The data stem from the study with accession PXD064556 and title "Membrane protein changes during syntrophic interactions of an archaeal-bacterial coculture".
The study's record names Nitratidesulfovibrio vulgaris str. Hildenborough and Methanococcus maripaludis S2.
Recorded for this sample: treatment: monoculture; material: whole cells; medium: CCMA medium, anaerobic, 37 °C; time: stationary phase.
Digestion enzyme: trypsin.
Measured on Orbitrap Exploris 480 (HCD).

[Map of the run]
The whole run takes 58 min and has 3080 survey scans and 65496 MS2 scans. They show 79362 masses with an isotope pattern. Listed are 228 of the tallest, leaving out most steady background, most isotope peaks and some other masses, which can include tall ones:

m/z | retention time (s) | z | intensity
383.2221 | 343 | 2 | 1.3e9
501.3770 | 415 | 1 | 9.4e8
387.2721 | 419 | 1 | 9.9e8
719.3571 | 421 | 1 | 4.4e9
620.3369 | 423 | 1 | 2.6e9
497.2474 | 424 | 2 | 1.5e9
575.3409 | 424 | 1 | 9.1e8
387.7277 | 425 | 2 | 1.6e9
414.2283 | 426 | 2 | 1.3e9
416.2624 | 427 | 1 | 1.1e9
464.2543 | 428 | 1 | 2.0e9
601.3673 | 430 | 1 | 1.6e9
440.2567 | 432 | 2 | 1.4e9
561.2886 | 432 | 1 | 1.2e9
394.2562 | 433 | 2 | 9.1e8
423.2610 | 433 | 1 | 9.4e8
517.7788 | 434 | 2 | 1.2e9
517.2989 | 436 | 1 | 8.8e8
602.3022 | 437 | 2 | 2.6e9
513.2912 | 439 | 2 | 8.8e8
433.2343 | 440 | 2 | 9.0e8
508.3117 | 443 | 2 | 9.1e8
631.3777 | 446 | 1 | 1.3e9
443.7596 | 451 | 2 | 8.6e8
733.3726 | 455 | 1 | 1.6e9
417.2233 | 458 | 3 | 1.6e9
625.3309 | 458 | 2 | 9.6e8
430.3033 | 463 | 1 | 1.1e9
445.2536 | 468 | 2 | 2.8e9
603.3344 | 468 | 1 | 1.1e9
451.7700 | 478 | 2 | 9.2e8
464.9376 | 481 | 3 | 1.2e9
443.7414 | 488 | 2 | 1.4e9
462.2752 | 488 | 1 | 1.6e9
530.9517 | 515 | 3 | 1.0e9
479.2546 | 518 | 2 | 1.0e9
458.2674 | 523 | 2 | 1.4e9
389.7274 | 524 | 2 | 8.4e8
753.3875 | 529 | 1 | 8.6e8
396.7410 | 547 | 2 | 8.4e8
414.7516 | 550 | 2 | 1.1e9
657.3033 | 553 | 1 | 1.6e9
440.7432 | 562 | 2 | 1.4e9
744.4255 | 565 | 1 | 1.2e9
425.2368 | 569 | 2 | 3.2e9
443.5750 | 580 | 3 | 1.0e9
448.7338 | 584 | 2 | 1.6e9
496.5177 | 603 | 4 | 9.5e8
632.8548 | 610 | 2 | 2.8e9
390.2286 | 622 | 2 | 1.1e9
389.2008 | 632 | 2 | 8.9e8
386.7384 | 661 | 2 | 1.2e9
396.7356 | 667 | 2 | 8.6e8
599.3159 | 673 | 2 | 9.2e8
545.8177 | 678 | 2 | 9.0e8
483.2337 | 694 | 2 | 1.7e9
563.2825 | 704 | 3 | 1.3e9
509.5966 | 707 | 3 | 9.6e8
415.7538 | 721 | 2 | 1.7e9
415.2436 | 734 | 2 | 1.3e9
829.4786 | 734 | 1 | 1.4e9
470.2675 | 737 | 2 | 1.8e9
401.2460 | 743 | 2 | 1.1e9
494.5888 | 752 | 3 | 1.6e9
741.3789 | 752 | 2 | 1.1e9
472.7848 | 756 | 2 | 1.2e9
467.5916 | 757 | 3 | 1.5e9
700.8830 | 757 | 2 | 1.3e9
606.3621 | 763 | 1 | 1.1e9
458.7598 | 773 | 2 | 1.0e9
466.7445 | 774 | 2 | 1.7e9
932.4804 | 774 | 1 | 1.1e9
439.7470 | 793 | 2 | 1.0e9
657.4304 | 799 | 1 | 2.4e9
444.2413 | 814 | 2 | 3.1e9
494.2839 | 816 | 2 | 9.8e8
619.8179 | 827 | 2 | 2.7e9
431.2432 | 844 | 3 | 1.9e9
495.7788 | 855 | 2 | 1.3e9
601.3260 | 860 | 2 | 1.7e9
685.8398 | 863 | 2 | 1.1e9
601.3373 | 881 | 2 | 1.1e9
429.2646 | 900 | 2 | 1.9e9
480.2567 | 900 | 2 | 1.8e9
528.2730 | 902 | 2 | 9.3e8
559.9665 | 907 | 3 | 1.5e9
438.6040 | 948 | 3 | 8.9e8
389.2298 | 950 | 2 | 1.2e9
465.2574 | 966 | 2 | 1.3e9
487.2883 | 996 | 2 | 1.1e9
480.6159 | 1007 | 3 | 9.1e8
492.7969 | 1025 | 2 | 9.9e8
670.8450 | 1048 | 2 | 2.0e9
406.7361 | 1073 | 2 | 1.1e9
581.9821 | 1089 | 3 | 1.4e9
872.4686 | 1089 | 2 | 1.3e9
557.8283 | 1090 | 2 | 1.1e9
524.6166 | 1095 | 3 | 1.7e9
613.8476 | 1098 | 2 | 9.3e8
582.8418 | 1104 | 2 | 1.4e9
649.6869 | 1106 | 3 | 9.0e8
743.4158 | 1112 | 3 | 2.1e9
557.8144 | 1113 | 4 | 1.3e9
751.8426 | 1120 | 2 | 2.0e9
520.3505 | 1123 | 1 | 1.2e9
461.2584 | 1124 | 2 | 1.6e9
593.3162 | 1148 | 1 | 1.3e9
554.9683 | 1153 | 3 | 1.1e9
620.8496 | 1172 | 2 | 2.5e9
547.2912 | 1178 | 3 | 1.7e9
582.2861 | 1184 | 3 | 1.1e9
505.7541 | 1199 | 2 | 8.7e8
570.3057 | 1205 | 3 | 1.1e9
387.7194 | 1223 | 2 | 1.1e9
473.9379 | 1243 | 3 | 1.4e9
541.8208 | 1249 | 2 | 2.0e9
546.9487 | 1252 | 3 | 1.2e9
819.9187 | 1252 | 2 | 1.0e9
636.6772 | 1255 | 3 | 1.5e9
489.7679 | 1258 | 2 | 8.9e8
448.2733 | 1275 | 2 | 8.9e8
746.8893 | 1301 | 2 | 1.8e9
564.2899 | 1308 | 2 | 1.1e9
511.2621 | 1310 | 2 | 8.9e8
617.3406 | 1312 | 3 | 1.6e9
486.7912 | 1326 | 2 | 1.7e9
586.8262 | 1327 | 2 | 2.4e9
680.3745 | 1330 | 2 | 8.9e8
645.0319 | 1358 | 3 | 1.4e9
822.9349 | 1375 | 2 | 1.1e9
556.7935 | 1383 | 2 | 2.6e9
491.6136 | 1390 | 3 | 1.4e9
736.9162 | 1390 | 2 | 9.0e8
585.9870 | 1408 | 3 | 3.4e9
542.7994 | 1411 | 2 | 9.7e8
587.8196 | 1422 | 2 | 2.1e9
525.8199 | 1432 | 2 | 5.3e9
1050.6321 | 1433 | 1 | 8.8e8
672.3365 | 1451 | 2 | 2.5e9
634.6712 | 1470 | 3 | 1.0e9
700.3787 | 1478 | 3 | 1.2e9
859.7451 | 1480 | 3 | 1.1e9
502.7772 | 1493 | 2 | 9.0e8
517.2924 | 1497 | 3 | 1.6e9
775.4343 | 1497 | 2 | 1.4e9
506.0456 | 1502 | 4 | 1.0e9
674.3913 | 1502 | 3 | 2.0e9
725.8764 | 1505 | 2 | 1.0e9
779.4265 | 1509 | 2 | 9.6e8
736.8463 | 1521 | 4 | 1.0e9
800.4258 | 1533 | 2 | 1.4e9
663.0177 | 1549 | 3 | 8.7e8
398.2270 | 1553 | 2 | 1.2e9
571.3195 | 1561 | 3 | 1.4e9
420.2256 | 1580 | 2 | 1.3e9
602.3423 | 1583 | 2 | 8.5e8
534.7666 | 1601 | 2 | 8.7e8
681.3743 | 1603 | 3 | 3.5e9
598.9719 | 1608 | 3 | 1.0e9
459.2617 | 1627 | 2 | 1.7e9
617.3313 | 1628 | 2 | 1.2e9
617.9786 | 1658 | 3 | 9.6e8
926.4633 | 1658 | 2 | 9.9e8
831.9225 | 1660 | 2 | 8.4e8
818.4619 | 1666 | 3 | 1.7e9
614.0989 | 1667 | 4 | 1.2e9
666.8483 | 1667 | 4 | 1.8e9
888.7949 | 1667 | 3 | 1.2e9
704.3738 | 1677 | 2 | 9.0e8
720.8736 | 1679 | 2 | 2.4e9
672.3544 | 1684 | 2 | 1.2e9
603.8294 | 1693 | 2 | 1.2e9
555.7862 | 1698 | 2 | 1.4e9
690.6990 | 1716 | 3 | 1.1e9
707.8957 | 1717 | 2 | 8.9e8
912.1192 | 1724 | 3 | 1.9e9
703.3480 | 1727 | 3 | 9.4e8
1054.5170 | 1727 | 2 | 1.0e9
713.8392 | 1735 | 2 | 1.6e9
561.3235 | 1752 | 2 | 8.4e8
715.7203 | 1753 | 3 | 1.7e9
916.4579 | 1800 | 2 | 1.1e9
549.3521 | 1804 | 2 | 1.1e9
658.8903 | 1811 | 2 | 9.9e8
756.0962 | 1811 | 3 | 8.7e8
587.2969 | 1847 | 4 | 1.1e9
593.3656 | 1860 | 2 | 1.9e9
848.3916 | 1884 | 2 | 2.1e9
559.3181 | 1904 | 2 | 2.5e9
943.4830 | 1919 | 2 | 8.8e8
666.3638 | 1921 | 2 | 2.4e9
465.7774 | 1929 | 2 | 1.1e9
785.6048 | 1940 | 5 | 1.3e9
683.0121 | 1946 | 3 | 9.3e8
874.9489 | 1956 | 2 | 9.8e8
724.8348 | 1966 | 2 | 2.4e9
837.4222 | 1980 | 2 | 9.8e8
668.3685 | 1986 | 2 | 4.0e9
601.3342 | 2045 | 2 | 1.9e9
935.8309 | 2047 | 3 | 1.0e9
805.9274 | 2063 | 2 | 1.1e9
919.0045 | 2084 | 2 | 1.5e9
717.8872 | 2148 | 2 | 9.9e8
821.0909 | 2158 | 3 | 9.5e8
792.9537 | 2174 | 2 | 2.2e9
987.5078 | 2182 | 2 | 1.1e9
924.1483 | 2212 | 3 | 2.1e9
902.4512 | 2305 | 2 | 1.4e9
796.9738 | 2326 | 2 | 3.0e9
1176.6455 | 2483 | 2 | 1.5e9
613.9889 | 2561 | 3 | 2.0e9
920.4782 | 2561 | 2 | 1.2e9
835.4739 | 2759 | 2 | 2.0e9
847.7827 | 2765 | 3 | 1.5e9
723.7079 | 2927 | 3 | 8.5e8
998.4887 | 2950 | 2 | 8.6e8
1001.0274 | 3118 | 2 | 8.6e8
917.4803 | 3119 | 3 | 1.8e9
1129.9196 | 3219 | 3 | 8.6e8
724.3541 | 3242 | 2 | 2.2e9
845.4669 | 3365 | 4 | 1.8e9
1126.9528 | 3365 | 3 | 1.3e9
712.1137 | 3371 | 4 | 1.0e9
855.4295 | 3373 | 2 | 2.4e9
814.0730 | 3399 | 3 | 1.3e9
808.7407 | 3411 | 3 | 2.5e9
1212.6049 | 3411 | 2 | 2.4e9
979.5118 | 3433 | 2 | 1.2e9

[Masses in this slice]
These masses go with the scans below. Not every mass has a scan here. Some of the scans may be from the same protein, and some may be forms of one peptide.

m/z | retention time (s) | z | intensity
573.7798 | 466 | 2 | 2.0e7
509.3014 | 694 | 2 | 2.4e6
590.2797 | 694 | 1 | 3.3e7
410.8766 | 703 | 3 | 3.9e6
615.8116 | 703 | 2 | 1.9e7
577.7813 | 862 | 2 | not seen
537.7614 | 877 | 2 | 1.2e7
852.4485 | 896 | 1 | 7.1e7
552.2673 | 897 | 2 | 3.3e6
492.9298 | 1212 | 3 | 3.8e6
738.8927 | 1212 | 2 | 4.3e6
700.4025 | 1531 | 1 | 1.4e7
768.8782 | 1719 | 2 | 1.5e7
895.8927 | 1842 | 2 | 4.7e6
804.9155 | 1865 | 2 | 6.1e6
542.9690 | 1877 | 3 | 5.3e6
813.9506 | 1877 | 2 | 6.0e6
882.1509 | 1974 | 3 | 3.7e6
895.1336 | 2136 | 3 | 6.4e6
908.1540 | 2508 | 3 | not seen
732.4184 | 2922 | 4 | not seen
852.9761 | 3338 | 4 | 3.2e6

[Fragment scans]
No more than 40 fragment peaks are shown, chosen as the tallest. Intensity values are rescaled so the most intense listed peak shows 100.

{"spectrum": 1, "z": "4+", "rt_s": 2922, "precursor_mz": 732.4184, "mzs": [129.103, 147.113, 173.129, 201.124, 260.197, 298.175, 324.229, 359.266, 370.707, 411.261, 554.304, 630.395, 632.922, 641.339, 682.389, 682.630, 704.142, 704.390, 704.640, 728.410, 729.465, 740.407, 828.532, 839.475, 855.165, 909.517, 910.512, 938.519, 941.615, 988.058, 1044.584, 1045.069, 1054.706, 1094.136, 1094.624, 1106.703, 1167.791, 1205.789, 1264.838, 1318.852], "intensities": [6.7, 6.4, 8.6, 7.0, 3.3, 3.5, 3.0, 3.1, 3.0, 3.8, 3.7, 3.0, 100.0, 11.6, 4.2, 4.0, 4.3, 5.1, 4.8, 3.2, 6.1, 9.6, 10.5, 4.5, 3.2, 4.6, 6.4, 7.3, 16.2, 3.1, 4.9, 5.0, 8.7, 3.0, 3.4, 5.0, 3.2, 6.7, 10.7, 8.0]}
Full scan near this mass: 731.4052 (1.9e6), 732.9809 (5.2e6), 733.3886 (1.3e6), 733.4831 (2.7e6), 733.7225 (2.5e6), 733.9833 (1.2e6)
Putative peptide: ISYNELKELDKLKSELIAVVSHELR
Chance of being right: 90%
Source protein: histidine kinase (MMP1303, Q6LXP6)
Matched peaks: 554.304 (y4); 641.339 (y5); 740.407 (y6); 370.707 (y6^2); 839.475 (y7); 910.512 (y8); 855.165 (y22^3); 909.517 (y23^3); 682.389 (y23^4); 938.519 (y24^3); 704.142 (y24^4); 201.124 (b2); 1044.584 (b18^2); 173.129 (a2); 704.390 (y24^4 isotope); 704.640 (y24^4 2nd isotope)
Another precursor seems to contribute: SLPLLLVVRDVLK/2 at m/z 732.98, with 147.113 (y1); 260.197 (y2); 298.175 (b3); 359.266 (y3); 411.261 (b4); 630.395 (y5); 729.465 (y6); 828.532 (y7); 941.615 (y8); 1054.706 (y9); 1106.703 (b10); 1167.791 (y10); 1264.838 (y11); 1318.852 (b12)

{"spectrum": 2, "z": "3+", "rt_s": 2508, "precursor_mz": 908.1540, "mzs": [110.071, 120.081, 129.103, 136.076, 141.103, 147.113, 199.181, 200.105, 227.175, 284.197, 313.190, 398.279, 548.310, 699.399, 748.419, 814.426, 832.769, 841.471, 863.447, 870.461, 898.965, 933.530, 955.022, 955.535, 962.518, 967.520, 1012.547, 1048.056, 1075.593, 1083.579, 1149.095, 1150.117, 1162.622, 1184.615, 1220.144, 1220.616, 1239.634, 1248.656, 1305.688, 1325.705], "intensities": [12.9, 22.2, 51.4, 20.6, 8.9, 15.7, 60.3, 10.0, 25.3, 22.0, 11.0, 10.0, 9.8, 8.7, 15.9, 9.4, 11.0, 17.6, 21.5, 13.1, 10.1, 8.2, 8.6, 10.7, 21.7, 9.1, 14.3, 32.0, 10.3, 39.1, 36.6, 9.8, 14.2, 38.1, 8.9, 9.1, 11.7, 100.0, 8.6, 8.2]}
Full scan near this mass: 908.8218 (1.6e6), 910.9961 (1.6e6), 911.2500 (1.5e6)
Putative peptide: LLGAAMAADILNKDYSIVDTVKDASK
Chance of being right: 99%
Source protein: histidine kinase (MMP1303, Q6LXP6)
Matched peaks: 147.113 (y1); 548.310 (y5); 748.419 (y7); 863.447 (y8); 962.518 (y9); 1075.593 (y10); 1162.622 (y11); 1325.705 (y12); 955.022 (y17^2); 1012.547 (y18^2); 1048.056 (y19^2); 1083.579 (y20^2); 1149.095 (y21^2); 1184.615 (y22^2); 1220.144 (y23^2); 1248.656 (y24^2); 832.769 (y24^3); 870.461 (y25^3); 227.175 (b2); 284.197 (b3); 699.399 (b8); 814.426 (b9); 129.103 (y1-H2O); 1239.634 (y24-H2O^2); 199.181 (a2); 200.105 (int. GAA); 313.190 (int. LGAA); 136.076 (imm Y)

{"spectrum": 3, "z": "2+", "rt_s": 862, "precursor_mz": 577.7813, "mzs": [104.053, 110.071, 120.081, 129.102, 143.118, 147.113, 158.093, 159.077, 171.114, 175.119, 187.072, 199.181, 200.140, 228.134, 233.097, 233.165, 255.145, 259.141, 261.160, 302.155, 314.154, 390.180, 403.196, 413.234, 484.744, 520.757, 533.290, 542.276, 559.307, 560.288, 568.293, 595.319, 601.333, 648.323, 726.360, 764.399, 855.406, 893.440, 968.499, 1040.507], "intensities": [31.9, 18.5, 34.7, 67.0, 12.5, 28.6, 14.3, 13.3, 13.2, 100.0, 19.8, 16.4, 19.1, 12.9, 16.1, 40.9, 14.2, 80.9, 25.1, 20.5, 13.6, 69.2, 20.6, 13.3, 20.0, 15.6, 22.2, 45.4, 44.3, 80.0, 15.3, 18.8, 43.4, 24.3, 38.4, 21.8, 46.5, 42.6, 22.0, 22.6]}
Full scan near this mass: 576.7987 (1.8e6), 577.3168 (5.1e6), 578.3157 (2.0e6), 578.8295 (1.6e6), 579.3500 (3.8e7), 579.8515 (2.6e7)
Putative peptide: GELEMYREK
Chance of being right: 99%
Source protein: histidine kinase (MMP1303, Q6LXP6)
Matched peaks: 147.113 (y1); 595.319 (y4); 726.360 (y5); 855.406 (y6); 968.499 (y7); 484.744 (y7^2); 187.072 (b2); 129.102 (y1-H2O); 159.077 (a2); 104.053 (imm M)
Another precursor seems to contribute: IFEYPNDKK/2 at m/z 577.30, with 261.160 (b2); 601.333 (y5); 764.399 (y6); 893.440 (y7); 1040.507 (y8)

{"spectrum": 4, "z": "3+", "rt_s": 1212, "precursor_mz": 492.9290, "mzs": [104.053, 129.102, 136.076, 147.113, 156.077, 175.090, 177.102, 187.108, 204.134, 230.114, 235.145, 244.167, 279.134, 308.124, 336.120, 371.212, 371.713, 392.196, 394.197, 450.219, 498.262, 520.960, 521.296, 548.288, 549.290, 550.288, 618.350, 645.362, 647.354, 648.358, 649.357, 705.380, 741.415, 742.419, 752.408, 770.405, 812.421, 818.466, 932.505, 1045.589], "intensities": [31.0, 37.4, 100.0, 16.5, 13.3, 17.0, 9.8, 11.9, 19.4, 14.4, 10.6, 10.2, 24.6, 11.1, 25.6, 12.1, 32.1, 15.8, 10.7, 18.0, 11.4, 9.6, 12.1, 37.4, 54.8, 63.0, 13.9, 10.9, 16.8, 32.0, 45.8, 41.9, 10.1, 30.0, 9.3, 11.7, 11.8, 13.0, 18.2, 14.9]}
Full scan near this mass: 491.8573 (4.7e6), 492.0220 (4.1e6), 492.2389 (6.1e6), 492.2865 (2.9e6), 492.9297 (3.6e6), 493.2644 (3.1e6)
Putative peptide: MATQINISDDKLK
Chance of being right: 99%
Source protein: histidine kinase (MMP1303, Q6LXP6)
Matched peaks: 147.113 (y1); 618.350 (y5); 705.380 (y6); 818.466 (y7); 932.505 (y8); 1045.589 (y9); 129.102 (y1-H2O); 175.090 (a2); 104.053 (imm M)

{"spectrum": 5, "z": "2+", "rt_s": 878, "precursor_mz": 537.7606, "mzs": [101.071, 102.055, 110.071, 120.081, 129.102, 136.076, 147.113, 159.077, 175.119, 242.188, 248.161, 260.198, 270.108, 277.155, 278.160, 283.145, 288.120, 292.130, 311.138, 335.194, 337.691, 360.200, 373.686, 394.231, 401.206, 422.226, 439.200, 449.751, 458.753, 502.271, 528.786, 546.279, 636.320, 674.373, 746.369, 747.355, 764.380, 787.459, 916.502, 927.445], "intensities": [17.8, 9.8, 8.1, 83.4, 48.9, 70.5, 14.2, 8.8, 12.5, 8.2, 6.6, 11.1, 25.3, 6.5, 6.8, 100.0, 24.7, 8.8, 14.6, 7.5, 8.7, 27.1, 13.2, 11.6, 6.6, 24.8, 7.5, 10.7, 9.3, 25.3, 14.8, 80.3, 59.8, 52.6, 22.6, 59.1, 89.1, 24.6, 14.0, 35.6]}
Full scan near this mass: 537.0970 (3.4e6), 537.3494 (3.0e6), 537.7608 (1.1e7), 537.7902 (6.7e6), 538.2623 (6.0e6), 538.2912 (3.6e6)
Putative peptide: FYQVDSSTK
Chance of being right: 99%
Source protein: histidine kinase (MMP1303, Q6LXP6)
Matched peaks: 147.113 (y1); 248.161 (y2); 335.194 (y3); 422.226 (y4); 636.320 (y6); 764.380 (y7); 927.445 (y8); 311.138 (b2); 439.200 (b3); 129.102 (y1-H2O); 746.369 (y7-H2O); 747.355 (y7-NH3); 373.686 (y7-H2O^2); 283.145 (a2); 292.130 (int. YQ); 101.071 (imm Q); 120.081 (imm F); 136.076 (imm Y)
Another precursor seems to contribute: ASELKWGQR/2 at m/z 537.79, with 159.077 (b2); 175.119 (y1); 288.120 (b3); 360.200 (y3); 401.206 (b4); 546.279 (y4); 674.373 (y5); 787.459 (y6); 916.502 (y7)

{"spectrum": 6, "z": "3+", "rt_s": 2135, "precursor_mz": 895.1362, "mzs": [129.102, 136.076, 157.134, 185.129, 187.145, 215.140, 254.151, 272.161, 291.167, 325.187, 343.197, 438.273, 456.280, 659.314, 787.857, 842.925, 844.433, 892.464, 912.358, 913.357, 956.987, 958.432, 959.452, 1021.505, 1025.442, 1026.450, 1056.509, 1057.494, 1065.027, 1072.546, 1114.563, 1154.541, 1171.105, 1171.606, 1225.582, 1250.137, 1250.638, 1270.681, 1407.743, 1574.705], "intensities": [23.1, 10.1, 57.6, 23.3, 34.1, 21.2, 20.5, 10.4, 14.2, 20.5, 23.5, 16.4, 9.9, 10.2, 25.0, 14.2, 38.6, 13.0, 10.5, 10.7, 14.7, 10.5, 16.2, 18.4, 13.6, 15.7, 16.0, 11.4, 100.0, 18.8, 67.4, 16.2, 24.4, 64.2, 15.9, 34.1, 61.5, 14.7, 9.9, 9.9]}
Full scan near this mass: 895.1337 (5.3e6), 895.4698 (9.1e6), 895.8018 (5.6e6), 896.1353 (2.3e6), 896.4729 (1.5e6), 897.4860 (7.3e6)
Putative peptide: AIGTLVSEEVYNHVVLDGKTYYGR
Chance of being right: 99%
Source protein: histidine kinase (MMP1303, Q6LXP6)
Matched peaks: 659.314 (y5); 844.433 (y7); 959.452 (y8); 1072.546 (y9); 1171.606 (y10); 1270.681 (y11); 1407.743 (y12); 842.925 (y14^2); 892.464 (y15^2); 956.987 (y16^2); 1021.505 (y17^2); 1065.027 (y18^2); 1114.563 (y19^2); 1171.105 (y20^2); 1250.137 (y22^2); 185.129 (b2); 343.197 (b4); 456.280 (b5); 1056.509 (y18-NH3^2); 325.187 (b4-H2O); 438.273 (b5-H2O); 157.134 (a2); 187.145 (int. TL-CO); 215.140 (int. TL); 254.151 (int. IGT-H2O); 272.161 (int. IGT); 136.076 (imm Y); 1250.638 (y22^2 isotope)

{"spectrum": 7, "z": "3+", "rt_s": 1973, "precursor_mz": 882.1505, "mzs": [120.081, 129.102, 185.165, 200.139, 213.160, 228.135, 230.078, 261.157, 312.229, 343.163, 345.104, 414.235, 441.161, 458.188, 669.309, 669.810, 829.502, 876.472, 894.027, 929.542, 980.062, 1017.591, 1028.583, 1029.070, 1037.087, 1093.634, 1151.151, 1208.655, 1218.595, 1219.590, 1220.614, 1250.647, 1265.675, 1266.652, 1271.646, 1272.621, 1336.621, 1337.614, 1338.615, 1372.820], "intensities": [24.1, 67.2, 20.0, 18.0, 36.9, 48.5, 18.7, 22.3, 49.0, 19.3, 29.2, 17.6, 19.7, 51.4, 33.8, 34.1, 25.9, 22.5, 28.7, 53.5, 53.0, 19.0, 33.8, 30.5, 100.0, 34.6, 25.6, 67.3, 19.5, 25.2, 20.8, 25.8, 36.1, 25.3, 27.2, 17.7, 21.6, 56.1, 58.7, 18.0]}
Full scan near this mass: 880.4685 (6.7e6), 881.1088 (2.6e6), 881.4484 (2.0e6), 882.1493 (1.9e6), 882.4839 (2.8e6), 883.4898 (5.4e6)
Putative peptide: INDDLNTAESVVNLKLDKISSLNK picked at isotope +1
Chance of being right: 99%
Source protein: histidine kinase (MMP1303, Q6LXP6)
Matched peaks: 261.157 (y2); 1017.591 (y9); 1372.820 (y12); 829.502 (y15^2); 894.027 (y16^2); 929.542 (y17^2); 980.062 (y18^2); 1037.087 (y19^2); 1093.634 (y20^2); 1151.151 (y21^2); 1208.655 (y22^2); 1265.675 (y23^2); 228.135 (b2); 343.163 (b3); 458.188 (b4); 129.102 (y1-H2O); 1028.583 (y19-NH3^2); 441.161 (b4-NH3); 200.139 (a2); 230.078 (int. ND); 345.104 (int. NDD)

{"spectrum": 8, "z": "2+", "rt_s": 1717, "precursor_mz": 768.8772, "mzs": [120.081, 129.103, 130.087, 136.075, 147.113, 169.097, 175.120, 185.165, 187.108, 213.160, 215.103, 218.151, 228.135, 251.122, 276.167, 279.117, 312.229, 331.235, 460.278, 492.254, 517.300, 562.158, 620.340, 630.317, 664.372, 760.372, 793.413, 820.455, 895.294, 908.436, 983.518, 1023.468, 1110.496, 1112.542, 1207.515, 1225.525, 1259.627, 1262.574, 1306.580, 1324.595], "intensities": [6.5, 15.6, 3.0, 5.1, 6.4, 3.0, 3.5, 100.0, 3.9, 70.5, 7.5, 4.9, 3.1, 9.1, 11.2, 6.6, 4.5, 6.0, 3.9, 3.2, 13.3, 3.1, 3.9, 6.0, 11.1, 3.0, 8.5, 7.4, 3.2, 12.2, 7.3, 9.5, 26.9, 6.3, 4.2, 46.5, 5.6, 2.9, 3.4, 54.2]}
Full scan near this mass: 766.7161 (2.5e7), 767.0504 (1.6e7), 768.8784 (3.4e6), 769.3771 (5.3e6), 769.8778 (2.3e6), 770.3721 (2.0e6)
Putative peptide: VIVDSDDEFGELAK
Chance of being right: 99%
Source protein: histidine kinase (MMP1303, Q6LXP6)
Matched peaks: 147.113 (y1); 218.151 (y2); 331.235 (y3); 460.278 (y4); 517.300 (y5); 664.372 (y6); 793.413 (y7); 908.436 (y8); 1023.468 (y9); 1110.496 (y10); 1225.525 (y11); 1324.595 (y12); 213.160 (b2); 312.229 (b3); 129.103 (y1-H2O); 130.087 (y1-NH3); 1207.515 (y11-H2O); 1306.580 (y12-H2O); 185.165 (a2); 760.372 (precursor-NH3^2); 187.108 (int. VD-CO); 215.103 (int. VD); 120.081 (imm F)

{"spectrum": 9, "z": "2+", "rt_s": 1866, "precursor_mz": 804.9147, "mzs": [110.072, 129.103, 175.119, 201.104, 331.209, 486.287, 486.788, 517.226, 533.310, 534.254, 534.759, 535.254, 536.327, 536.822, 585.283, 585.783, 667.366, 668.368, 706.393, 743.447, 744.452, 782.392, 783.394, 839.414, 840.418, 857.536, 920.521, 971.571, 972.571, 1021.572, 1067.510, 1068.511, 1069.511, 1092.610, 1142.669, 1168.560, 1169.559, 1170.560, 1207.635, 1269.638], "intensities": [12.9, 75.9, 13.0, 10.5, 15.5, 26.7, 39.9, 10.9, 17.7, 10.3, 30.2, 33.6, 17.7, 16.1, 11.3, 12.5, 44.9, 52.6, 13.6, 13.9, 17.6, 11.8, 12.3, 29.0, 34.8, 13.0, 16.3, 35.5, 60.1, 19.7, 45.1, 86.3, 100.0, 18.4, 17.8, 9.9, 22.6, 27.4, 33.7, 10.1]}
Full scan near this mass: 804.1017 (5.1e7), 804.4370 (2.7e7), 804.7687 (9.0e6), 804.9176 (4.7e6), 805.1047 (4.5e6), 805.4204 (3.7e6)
Putative peptide: DASKDATTIFLDGVR
Chance of being right: 99%
Source protein: histidine kinase (MMP1303, Q6LXP6)
Matched peaks: 175.119 (y1); 331.209 (y3); 706.393 (y6); 920.521 (y8); 1021.572 (y9); 1092.610 (y10); 1207.635 (y11); 668.368 (y12^2); 517.226 (b5)

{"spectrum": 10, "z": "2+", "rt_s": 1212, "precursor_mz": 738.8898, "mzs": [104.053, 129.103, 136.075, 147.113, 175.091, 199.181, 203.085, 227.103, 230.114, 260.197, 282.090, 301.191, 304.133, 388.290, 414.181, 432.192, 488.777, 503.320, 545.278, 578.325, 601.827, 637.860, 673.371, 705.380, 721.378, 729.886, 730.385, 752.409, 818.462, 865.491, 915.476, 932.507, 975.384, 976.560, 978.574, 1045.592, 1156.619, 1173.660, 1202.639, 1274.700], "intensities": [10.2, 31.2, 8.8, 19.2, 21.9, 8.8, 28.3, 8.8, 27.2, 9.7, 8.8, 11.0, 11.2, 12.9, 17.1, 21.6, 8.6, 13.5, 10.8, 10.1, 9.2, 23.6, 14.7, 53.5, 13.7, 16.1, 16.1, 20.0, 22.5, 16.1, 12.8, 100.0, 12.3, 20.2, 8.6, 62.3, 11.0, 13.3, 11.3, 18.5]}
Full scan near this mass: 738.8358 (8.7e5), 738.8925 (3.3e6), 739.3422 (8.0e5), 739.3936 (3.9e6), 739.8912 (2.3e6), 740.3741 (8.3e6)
Same neutral mass as scan 4, in a different charge state and at about the same time. The peaks in common include scan 4's y1, y6, y7, y8 and y9.
Putative peptide: MATQINISDDKLK
Chance of being right: 99%
Source protein: histidine kinase (MMP1303, Q6LXP6)
Matched peaks: 147.113 (y1); 260.197 (y2); 388.290 (y3); 503.320 (y4); 705.380 (y6); 818.462 (y7); 932.507 (y8); 1045.592 (y9); 1173.660 (y10); 1274.700 (y11); 673.371 (y12^2); 203.085 (b2); 304.133 (b3); 432.192 (b4); 545.278 (b5); 129.103 (y1-H2O); 915.476 (y8-NH3); 1156.619 (y10-NH3); 578.325 (y10-H2O^2); 414.181 (b4-H2O); 175.091 (a2); 729.886 (precursor-H2O^2); 730.385 (precursor-NH3^2); 230.114 (int. TQ); 104.053 (imm M)

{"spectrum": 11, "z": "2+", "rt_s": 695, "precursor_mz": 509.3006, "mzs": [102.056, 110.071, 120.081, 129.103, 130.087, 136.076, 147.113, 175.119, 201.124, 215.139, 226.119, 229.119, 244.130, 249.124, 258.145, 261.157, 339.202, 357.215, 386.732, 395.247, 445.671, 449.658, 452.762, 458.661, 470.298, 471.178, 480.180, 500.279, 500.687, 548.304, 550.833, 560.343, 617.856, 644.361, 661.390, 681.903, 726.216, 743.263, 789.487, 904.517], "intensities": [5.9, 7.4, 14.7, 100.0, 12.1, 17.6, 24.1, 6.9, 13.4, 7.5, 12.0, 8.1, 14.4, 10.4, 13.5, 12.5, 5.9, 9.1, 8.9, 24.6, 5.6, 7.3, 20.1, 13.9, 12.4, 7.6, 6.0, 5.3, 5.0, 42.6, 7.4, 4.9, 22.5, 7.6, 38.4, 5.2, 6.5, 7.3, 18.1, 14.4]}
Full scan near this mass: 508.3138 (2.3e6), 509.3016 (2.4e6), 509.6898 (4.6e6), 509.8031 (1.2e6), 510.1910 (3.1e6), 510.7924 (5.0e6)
Putative peptide: LDKISSLNK
Chance of being right: 99%
Source protein: histidine kinase (MMP1303, Q6LXP6)
Matched peaks: 147.113 (y1); 261.157 (y2); 548.304 (y5); 661.390 (y6); 789.487 (y7); 395.247 (y7^2); 904.517 (y8); 452.762 (y8^2); 229.119 (b2); 357.215 (b3); 470.298 (b4); 644.361 (b6); 129.103 (y1-H2O); 130.087 (y1-NH3); 244.130 (y2-NH3); 386.732 (y7-NH3^2); 339.202 (b3-H2O); 201.124 (a2)

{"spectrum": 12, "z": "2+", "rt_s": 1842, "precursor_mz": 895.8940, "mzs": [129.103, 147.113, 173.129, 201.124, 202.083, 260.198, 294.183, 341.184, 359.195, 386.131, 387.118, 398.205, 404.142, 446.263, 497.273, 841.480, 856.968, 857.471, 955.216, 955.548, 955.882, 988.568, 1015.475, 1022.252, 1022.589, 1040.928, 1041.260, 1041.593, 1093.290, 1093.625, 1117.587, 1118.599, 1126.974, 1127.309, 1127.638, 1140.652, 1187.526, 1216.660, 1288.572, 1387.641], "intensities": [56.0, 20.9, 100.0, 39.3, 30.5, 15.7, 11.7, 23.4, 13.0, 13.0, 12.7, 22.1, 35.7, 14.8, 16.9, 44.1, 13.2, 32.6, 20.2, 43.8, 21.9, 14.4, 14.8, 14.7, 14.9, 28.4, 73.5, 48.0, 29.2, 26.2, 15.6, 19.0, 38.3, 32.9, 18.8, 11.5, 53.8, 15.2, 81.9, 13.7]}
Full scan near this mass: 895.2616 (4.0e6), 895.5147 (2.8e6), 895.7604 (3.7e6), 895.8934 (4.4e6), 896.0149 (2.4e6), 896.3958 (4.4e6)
Putative peptide: SNSDVTGDNSYEDLFK
Chance of being right: 90%
Source protein: histidine kinase (MMP1303, Q6LXP6)
Matched peaks: 147.113 (y1); 294.183 (y2); 1015.475 (y8); 1187.526 (y10); 1288.572 (y11); 1387.641 (y12); 202.083 (b2); 404.142 (b4); 129.103 (y1-H2O); 386.131 (b4-H2O); 387.118 (b4-NH3)

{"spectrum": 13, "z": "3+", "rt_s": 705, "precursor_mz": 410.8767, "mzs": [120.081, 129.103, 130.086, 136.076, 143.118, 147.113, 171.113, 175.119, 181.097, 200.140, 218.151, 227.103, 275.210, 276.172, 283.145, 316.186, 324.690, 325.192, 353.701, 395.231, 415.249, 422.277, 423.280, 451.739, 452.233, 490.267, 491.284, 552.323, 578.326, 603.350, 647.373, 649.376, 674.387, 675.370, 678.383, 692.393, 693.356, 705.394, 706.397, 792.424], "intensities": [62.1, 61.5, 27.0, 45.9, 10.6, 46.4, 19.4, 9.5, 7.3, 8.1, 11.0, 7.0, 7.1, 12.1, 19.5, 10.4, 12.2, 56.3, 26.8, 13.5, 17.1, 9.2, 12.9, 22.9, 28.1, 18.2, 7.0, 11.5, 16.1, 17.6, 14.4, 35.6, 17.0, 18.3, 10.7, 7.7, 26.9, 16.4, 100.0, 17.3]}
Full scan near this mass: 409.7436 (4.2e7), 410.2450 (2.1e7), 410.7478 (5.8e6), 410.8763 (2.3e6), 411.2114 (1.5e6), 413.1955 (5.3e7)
Compared with scan 5, the neutral mass is about 156.10 Da heavier. Moved by the same mass: that scan's y3 to 491.284 (y4 here), y4 to 578.326 (y5 here), y6 to 792.424 (y7 here).
Putative peptide: FYQVDSSTKR
Chance of being right: 99%
Source protein: histidine kinase (MMP1303, Q6LXP6)
Matched peaks: 175.119 (y1); 491.284 (y4); 578.326 (y5); 693.356 (y6); 792.424 (y7); 451.739 (y8-H2O^2); 452.233 (y8-NH3^2); 283.145 (a2); 120.081 (imm F); 136.076 (imm Y)

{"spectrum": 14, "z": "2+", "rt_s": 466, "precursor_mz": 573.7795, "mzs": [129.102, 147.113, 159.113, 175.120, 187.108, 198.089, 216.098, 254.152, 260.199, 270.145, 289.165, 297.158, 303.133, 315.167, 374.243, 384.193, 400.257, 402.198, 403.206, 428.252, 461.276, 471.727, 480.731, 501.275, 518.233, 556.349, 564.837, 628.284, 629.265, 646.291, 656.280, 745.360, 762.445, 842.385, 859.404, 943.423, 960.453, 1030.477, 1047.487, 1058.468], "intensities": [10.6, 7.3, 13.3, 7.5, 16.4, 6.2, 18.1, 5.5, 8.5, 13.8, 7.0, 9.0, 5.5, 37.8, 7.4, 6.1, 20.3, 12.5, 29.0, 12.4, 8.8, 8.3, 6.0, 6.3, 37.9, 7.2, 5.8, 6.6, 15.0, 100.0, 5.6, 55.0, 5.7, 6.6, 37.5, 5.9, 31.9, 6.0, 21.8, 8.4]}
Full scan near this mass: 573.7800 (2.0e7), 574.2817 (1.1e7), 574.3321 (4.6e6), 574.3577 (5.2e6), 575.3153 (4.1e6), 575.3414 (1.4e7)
Putative peptide: VSTNVQDNGGR
Chance of being right: 99%
Source protein: histidine kinase (MMP1303, Q6LXP6)
Matched peaks: 175.120 (y1); 289.165 (y3); 403.206 (y4); 518.233 (y5); 646.291 (y6); 745.360 (y7); 859.404 (y8); 960.453 (y9); 480.731 (y9^2); 1047.487 (y10); 187.108 (b2); 402.198 (b4); 501.275 (b5); 628.284 (y6-H2O); 629.265 (y6-NH3); 842.385 (y8-NH3); 943.423 (y9-NH3); 471.727 (y9-H2O^2); 270.145 (b3-H2O); 384.193 (b4-H2O); 159.113 (a2); 198.089 (int. TN-H2O); 216.098 (int. TN); 297.158 (int. TNV-H2O); 303.133 (int. STN); 315.167 (int. TNV)

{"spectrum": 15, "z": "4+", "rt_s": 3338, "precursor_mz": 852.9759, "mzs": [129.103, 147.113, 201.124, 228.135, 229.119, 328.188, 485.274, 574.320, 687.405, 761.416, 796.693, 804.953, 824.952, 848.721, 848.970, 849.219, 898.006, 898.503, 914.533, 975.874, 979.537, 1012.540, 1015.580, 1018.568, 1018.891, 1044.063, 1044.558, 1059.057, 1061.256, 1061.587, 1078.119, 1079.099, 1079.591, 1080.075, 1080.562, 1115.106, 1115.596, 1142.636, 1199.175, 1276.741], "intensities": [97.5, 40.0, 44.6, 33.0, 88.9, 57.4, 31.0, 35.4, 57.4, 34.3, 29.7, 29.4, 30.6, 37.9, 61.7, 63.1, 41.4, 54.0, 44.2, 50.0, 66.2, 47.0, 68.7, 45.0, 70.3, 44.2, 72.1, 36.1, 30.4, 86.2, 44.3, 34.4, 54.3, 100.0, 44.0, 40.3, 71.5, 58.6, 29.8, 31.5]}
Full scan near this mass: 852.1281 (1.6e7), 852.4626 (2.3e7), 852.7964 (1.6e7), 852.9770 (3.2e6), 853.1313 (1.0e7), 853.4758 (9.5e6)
Putative peptide: LNKEVEDIAIEADKDRITQVLTNLIENAIK
Chance of being right: 90%
Source protein: histidine kinase (MMP1303, Q6LXP6)
Matched peaks: 147.113 (y1); 574.320 (y5); 687.405 (y6); 914.533 (y8); 1015.580 (y9); 1078.119 (y19^2); 1142.636 (y20^2); 1199.175 (y21^2); 1018.568 (y27^3); 1061.256 (y28^3); 228.135 (b2); 485.274 (b4); 1012.540 (b9); 129.103 (y1-H2O); 848.721 (precursor-NH3^4); 848.970 (precursor-NH3^4 isotope); 849.219 (precursor-NH3^4 2nd isotope); 1061.587 (y28^3 isotope)

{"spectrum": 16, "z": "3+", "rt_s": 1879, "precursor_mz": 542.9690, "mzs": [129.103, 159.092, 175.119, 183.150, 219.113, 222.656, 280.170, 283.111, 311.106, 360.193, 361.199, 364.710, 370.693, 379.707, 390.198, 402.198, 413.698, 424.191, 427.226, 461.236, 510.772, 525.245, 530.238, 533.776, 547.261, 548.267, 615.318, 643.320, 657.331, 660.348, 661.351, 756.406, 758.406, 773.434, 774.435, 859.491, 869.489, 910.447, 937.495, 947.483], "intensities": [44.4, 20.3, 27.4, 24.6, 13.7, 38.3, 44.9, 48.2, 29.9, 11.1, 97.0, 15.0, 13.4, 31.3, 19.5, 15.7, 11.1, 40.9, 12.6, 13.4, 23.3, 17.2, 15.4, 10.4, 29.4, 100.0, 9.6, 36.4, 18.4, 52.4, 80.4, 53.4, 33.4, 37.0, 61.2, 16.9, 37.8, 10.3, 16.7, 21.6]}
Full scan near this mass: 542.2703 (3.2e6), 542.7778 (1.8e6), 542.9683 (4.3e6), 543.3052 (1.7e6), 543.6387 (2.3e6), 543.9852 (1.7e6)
Putative peptide: GSTFHIILPISAKDQ
Chance of being right: 99%
Source protein: histidine kinase (MMP1303, Q6LXP6)
Matched peaks: 390.198 (y3); 461.236 (y4); 548.267 (y5); 661.351 (y6); 758.406 (y7); 379.707 (y7^2); 530.238 (b5); 643.320 (b6); 756.406 (b7); 869.489 (b8); 402.198 (int. SAKD)
Another precursor seems to contribute: M[+15.9949]YLIADWR/2 at m/z 542.27, with 175.119 (y1); 311.106 (b2); 361.199 (y2); 424.191 (b3); 547.261 (y4); 660.348 (y5); 773.434 (y6)

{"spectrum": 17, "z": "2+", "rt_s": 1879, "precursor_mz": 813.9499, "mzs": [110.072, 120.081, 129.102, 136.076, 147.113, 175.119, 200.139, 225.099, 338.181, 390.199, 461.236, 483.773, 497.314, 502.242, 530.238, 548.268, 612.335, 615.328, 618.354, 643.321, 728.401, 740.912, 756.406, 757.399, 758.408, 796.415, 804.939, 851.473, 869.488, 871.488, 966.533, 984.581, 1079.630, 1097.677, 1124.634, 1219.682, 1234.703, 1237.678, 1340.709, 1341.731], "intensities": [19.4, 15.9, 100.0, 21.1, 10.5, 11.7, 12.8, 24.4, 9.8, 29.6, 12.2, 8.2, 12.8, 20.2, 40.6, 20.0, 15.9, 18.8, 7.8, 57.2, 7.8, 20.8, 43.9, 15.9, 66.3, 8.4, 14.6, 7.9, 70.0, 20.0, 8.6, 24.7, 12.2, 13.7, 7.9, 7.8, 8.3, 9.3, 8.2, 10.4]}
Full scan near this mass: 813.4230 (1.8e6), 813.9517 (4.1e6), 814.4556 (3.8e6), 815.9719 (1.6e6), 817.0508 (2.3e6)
The same neutral mass as scan 16, in a different charge state and at about the same time. Recurring here: that scan's b5, b6, b7, b8, y3, y4, y5 and y7.
Putative peptide: GSTFHIILPISAKDQ
Chance of being right: 99%
Source protein: histidine kinase (MMP1303, Q6LXP6)
Matched peaks: 390.199 (y3); 461.236 (y4); 548.268 (y5); 758.408 (y7); 871.488 (y8); 984.581 (y9); 1097.677 (y10); 1234.703 (y11); 530.238 (b5); 643.321 (b6); 756.406 (b7); 869.488 (b8); 966.533 (b9); 483.773 (b9^2); 1079.630 (b10); 1237.678 (b12); 740.912 (b14^2); 851.473 (b8-H2O); 1219.682 (b12-H2O); 502.242 (a5); 615.328 (a6); 804.939 (precursor-H2O^2); 200.139 (int. AK); 612.335 (int. PISAKD); 110.072 (imm H); 120.081 (imm F)

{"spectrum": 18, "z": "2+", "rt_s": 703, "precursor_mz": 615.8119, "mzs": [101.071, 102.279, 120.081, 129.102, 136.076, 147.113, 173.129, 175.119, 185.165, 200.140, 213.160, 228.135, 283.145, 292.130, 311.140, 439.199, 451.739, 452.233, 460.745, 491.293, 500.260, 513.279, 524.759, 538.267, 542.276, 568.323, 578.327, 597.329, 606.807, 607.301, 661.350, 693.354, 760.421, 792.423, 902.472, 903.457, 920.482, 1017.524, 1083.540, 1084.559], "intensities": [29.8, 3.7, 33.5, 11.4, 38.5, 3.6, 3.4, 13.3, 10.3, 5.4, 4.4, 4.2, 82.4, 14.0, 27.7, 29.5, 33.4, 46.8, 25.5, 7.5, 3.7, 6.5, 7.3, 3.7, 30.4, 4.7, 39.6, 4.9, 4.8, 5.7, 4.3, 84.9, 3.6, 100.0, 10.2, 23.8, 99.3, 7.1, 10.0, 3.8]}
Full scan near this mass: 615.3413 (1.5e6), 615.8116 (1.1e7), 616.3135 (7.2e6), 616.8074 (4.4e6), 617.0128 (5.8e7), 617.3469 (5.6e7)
The same neutral mass as scan 13, at another charge and at about the same time. The peaks in common include that scan's y1, y4, y5, y6 and y7.
Putative peptide: FYQVDSSTKR
Chance of being right: 99%
Source protein: histidine kinase (MMP1303, Q6LXP6)
Matched peaks: 175.119 (y1); 491.293 (y4); 578.327 (y5); 693.354 (y6); 792.423 (y7); 920.482 (y8); 460.745 (y8^2); 1083.540 (y9); 542.276 (y9^2); 311.140 (b2); 439.199 (b3); 538.267 (b4); 902.472 (y8-H2O); 903.457 (y8-NH3); 451.739 (y8-H2O^2); 452.233 (y8-NH3^2); 283.145 (a2); 606.807 (precursor-H2O^2); 607.301 (precursor-NH3^2); 200.140 (int. QV-CO); 228.135 (int. QV); 292.130 (int. YQ); 101.071 (imm Q); 120.081 (imm F); 136.076 (imm Y)

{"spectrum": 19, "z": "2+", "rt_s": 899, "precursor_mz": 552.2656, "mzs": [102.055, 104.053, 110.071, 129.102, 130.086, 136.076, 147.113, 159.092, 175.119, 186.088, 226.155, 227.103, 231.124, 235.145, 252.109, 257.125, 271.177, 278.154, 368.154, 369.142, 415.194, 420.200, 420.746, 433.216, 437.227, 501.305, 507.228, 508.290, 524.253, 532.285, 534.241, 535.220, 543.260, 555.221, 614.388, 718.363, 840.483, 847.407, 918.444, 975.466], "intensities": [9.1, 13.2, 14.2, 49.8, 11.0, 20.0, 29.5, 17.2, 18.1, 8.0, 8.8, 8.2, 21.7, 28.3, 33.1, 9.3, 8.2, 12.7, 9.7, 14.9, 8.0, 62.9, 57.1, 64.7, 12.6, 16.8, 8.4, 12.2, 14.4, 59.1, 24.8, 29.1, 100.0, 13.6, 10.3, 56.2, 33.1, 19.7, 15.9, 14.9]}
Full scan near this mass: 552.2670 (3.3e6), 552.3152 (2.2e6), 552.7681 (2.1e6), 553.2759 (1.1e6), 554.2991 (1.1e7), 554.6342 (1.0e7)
Putative peptide: QGAEWVSNGR
Chance of being right: 99%
Source protein: histidine kinase (MMP1303, Q6LXP6)
Matched peaks: 175.119 (y1); 433.216 (y4); 532.285 (y5); 718.363 (y6); 847.407 (y7); 918.444 (y8); 975.466 (y9); 186.088 (b2); 257.125 (b3); 368.154 (b4-H2O); 369.142 (b4-NH3); 555.221 (b5-NH3); 543.260 (precursor-H2O^2); 102.055 (imm E); 159.092 (imm W)

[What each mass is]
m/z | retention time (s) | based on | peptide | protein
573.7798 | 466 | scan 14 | VSTNVQDNGGR | histidine kinase (Q6LXP6)
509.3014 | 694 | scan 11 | LDKISSLNK | histidine kinase (Q6LXP6)
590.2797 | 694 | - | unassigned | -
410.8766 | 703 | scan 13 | FYQVDSSTKR | histidine kinase (Q6LXP6)
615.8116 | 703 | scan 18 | FYQVDSSTKR | histidine kinase (Q6LXP6)
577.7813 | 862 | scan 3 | GELEMYREK | histidine kinase (Q6LXP6)
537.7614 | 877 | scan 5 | FYQVDSSTK | histidine kinase (Q6LXP6)
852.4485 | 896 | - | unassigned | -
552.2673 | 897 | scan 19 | QGAEWVSNGR | histidine kinase (Q6LXP6)
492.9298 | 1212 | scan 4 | MATQINISDDKLK | histidine kinase (Q6LXP6)
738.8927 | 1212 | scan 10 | MATQINISDDKLK | histidine kinase (Q6LXP6)
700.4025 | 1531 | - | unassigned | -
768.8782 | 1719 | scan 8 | VIVDSDDEFGELAK | histidine kinase (Q6LXP6)
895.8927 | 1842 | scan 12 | SNSDVTGDNSYEDLFK | histidine kinase (Q6LXP6)
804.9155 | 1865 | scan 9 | DASKDATTIFLDGVR | histidine kinase (Q6LXP6)
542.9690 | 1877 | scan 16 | GSTFHIILPISAKDQ | histidine kinase (Q6LXP6)
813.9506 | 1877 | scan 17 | GSTFHIILPISAKDQ | histidine kinase (Q6LXP6)
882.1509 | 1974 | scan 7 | INDDLNTAESVVNLKLDKISSLNK picked at isotope +1 | histidine kinase (Q6LXP6)
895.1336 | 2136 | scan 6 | AIGTLVSEEVYNHVVLDGKTYYGR | histidine kinase (Q6LXP6)
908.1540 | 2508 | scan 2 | LLGAAMAADILNKDYSIVDTVKDASK | histidine kinase (Q6LXP6)
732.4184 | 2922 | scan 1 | ISYNELKELDKLKSELIAVVSHELR | histidine kinase (Q6LXP6)
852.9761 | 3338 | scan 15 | LNKEVEDIAIEADKDRITQVLTNLIENAIK | histidine kinase (Q6LXP6)

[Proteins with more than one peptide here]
- Scans 1, 2, 3, 4, 5, 6, 7, 8, 9, 10, 11, 12, 13, 14, 15, 16, 17, 18 and 19: 16 peptides of histidine kinase (MMP1303, Q6LXP6). These scans cover residues 49-72, 121-136, 201-272, 349-358, 363-376, 381-393, 401-425, 480-488, 513-542, 584-593 and 625-639 of its 639 residues.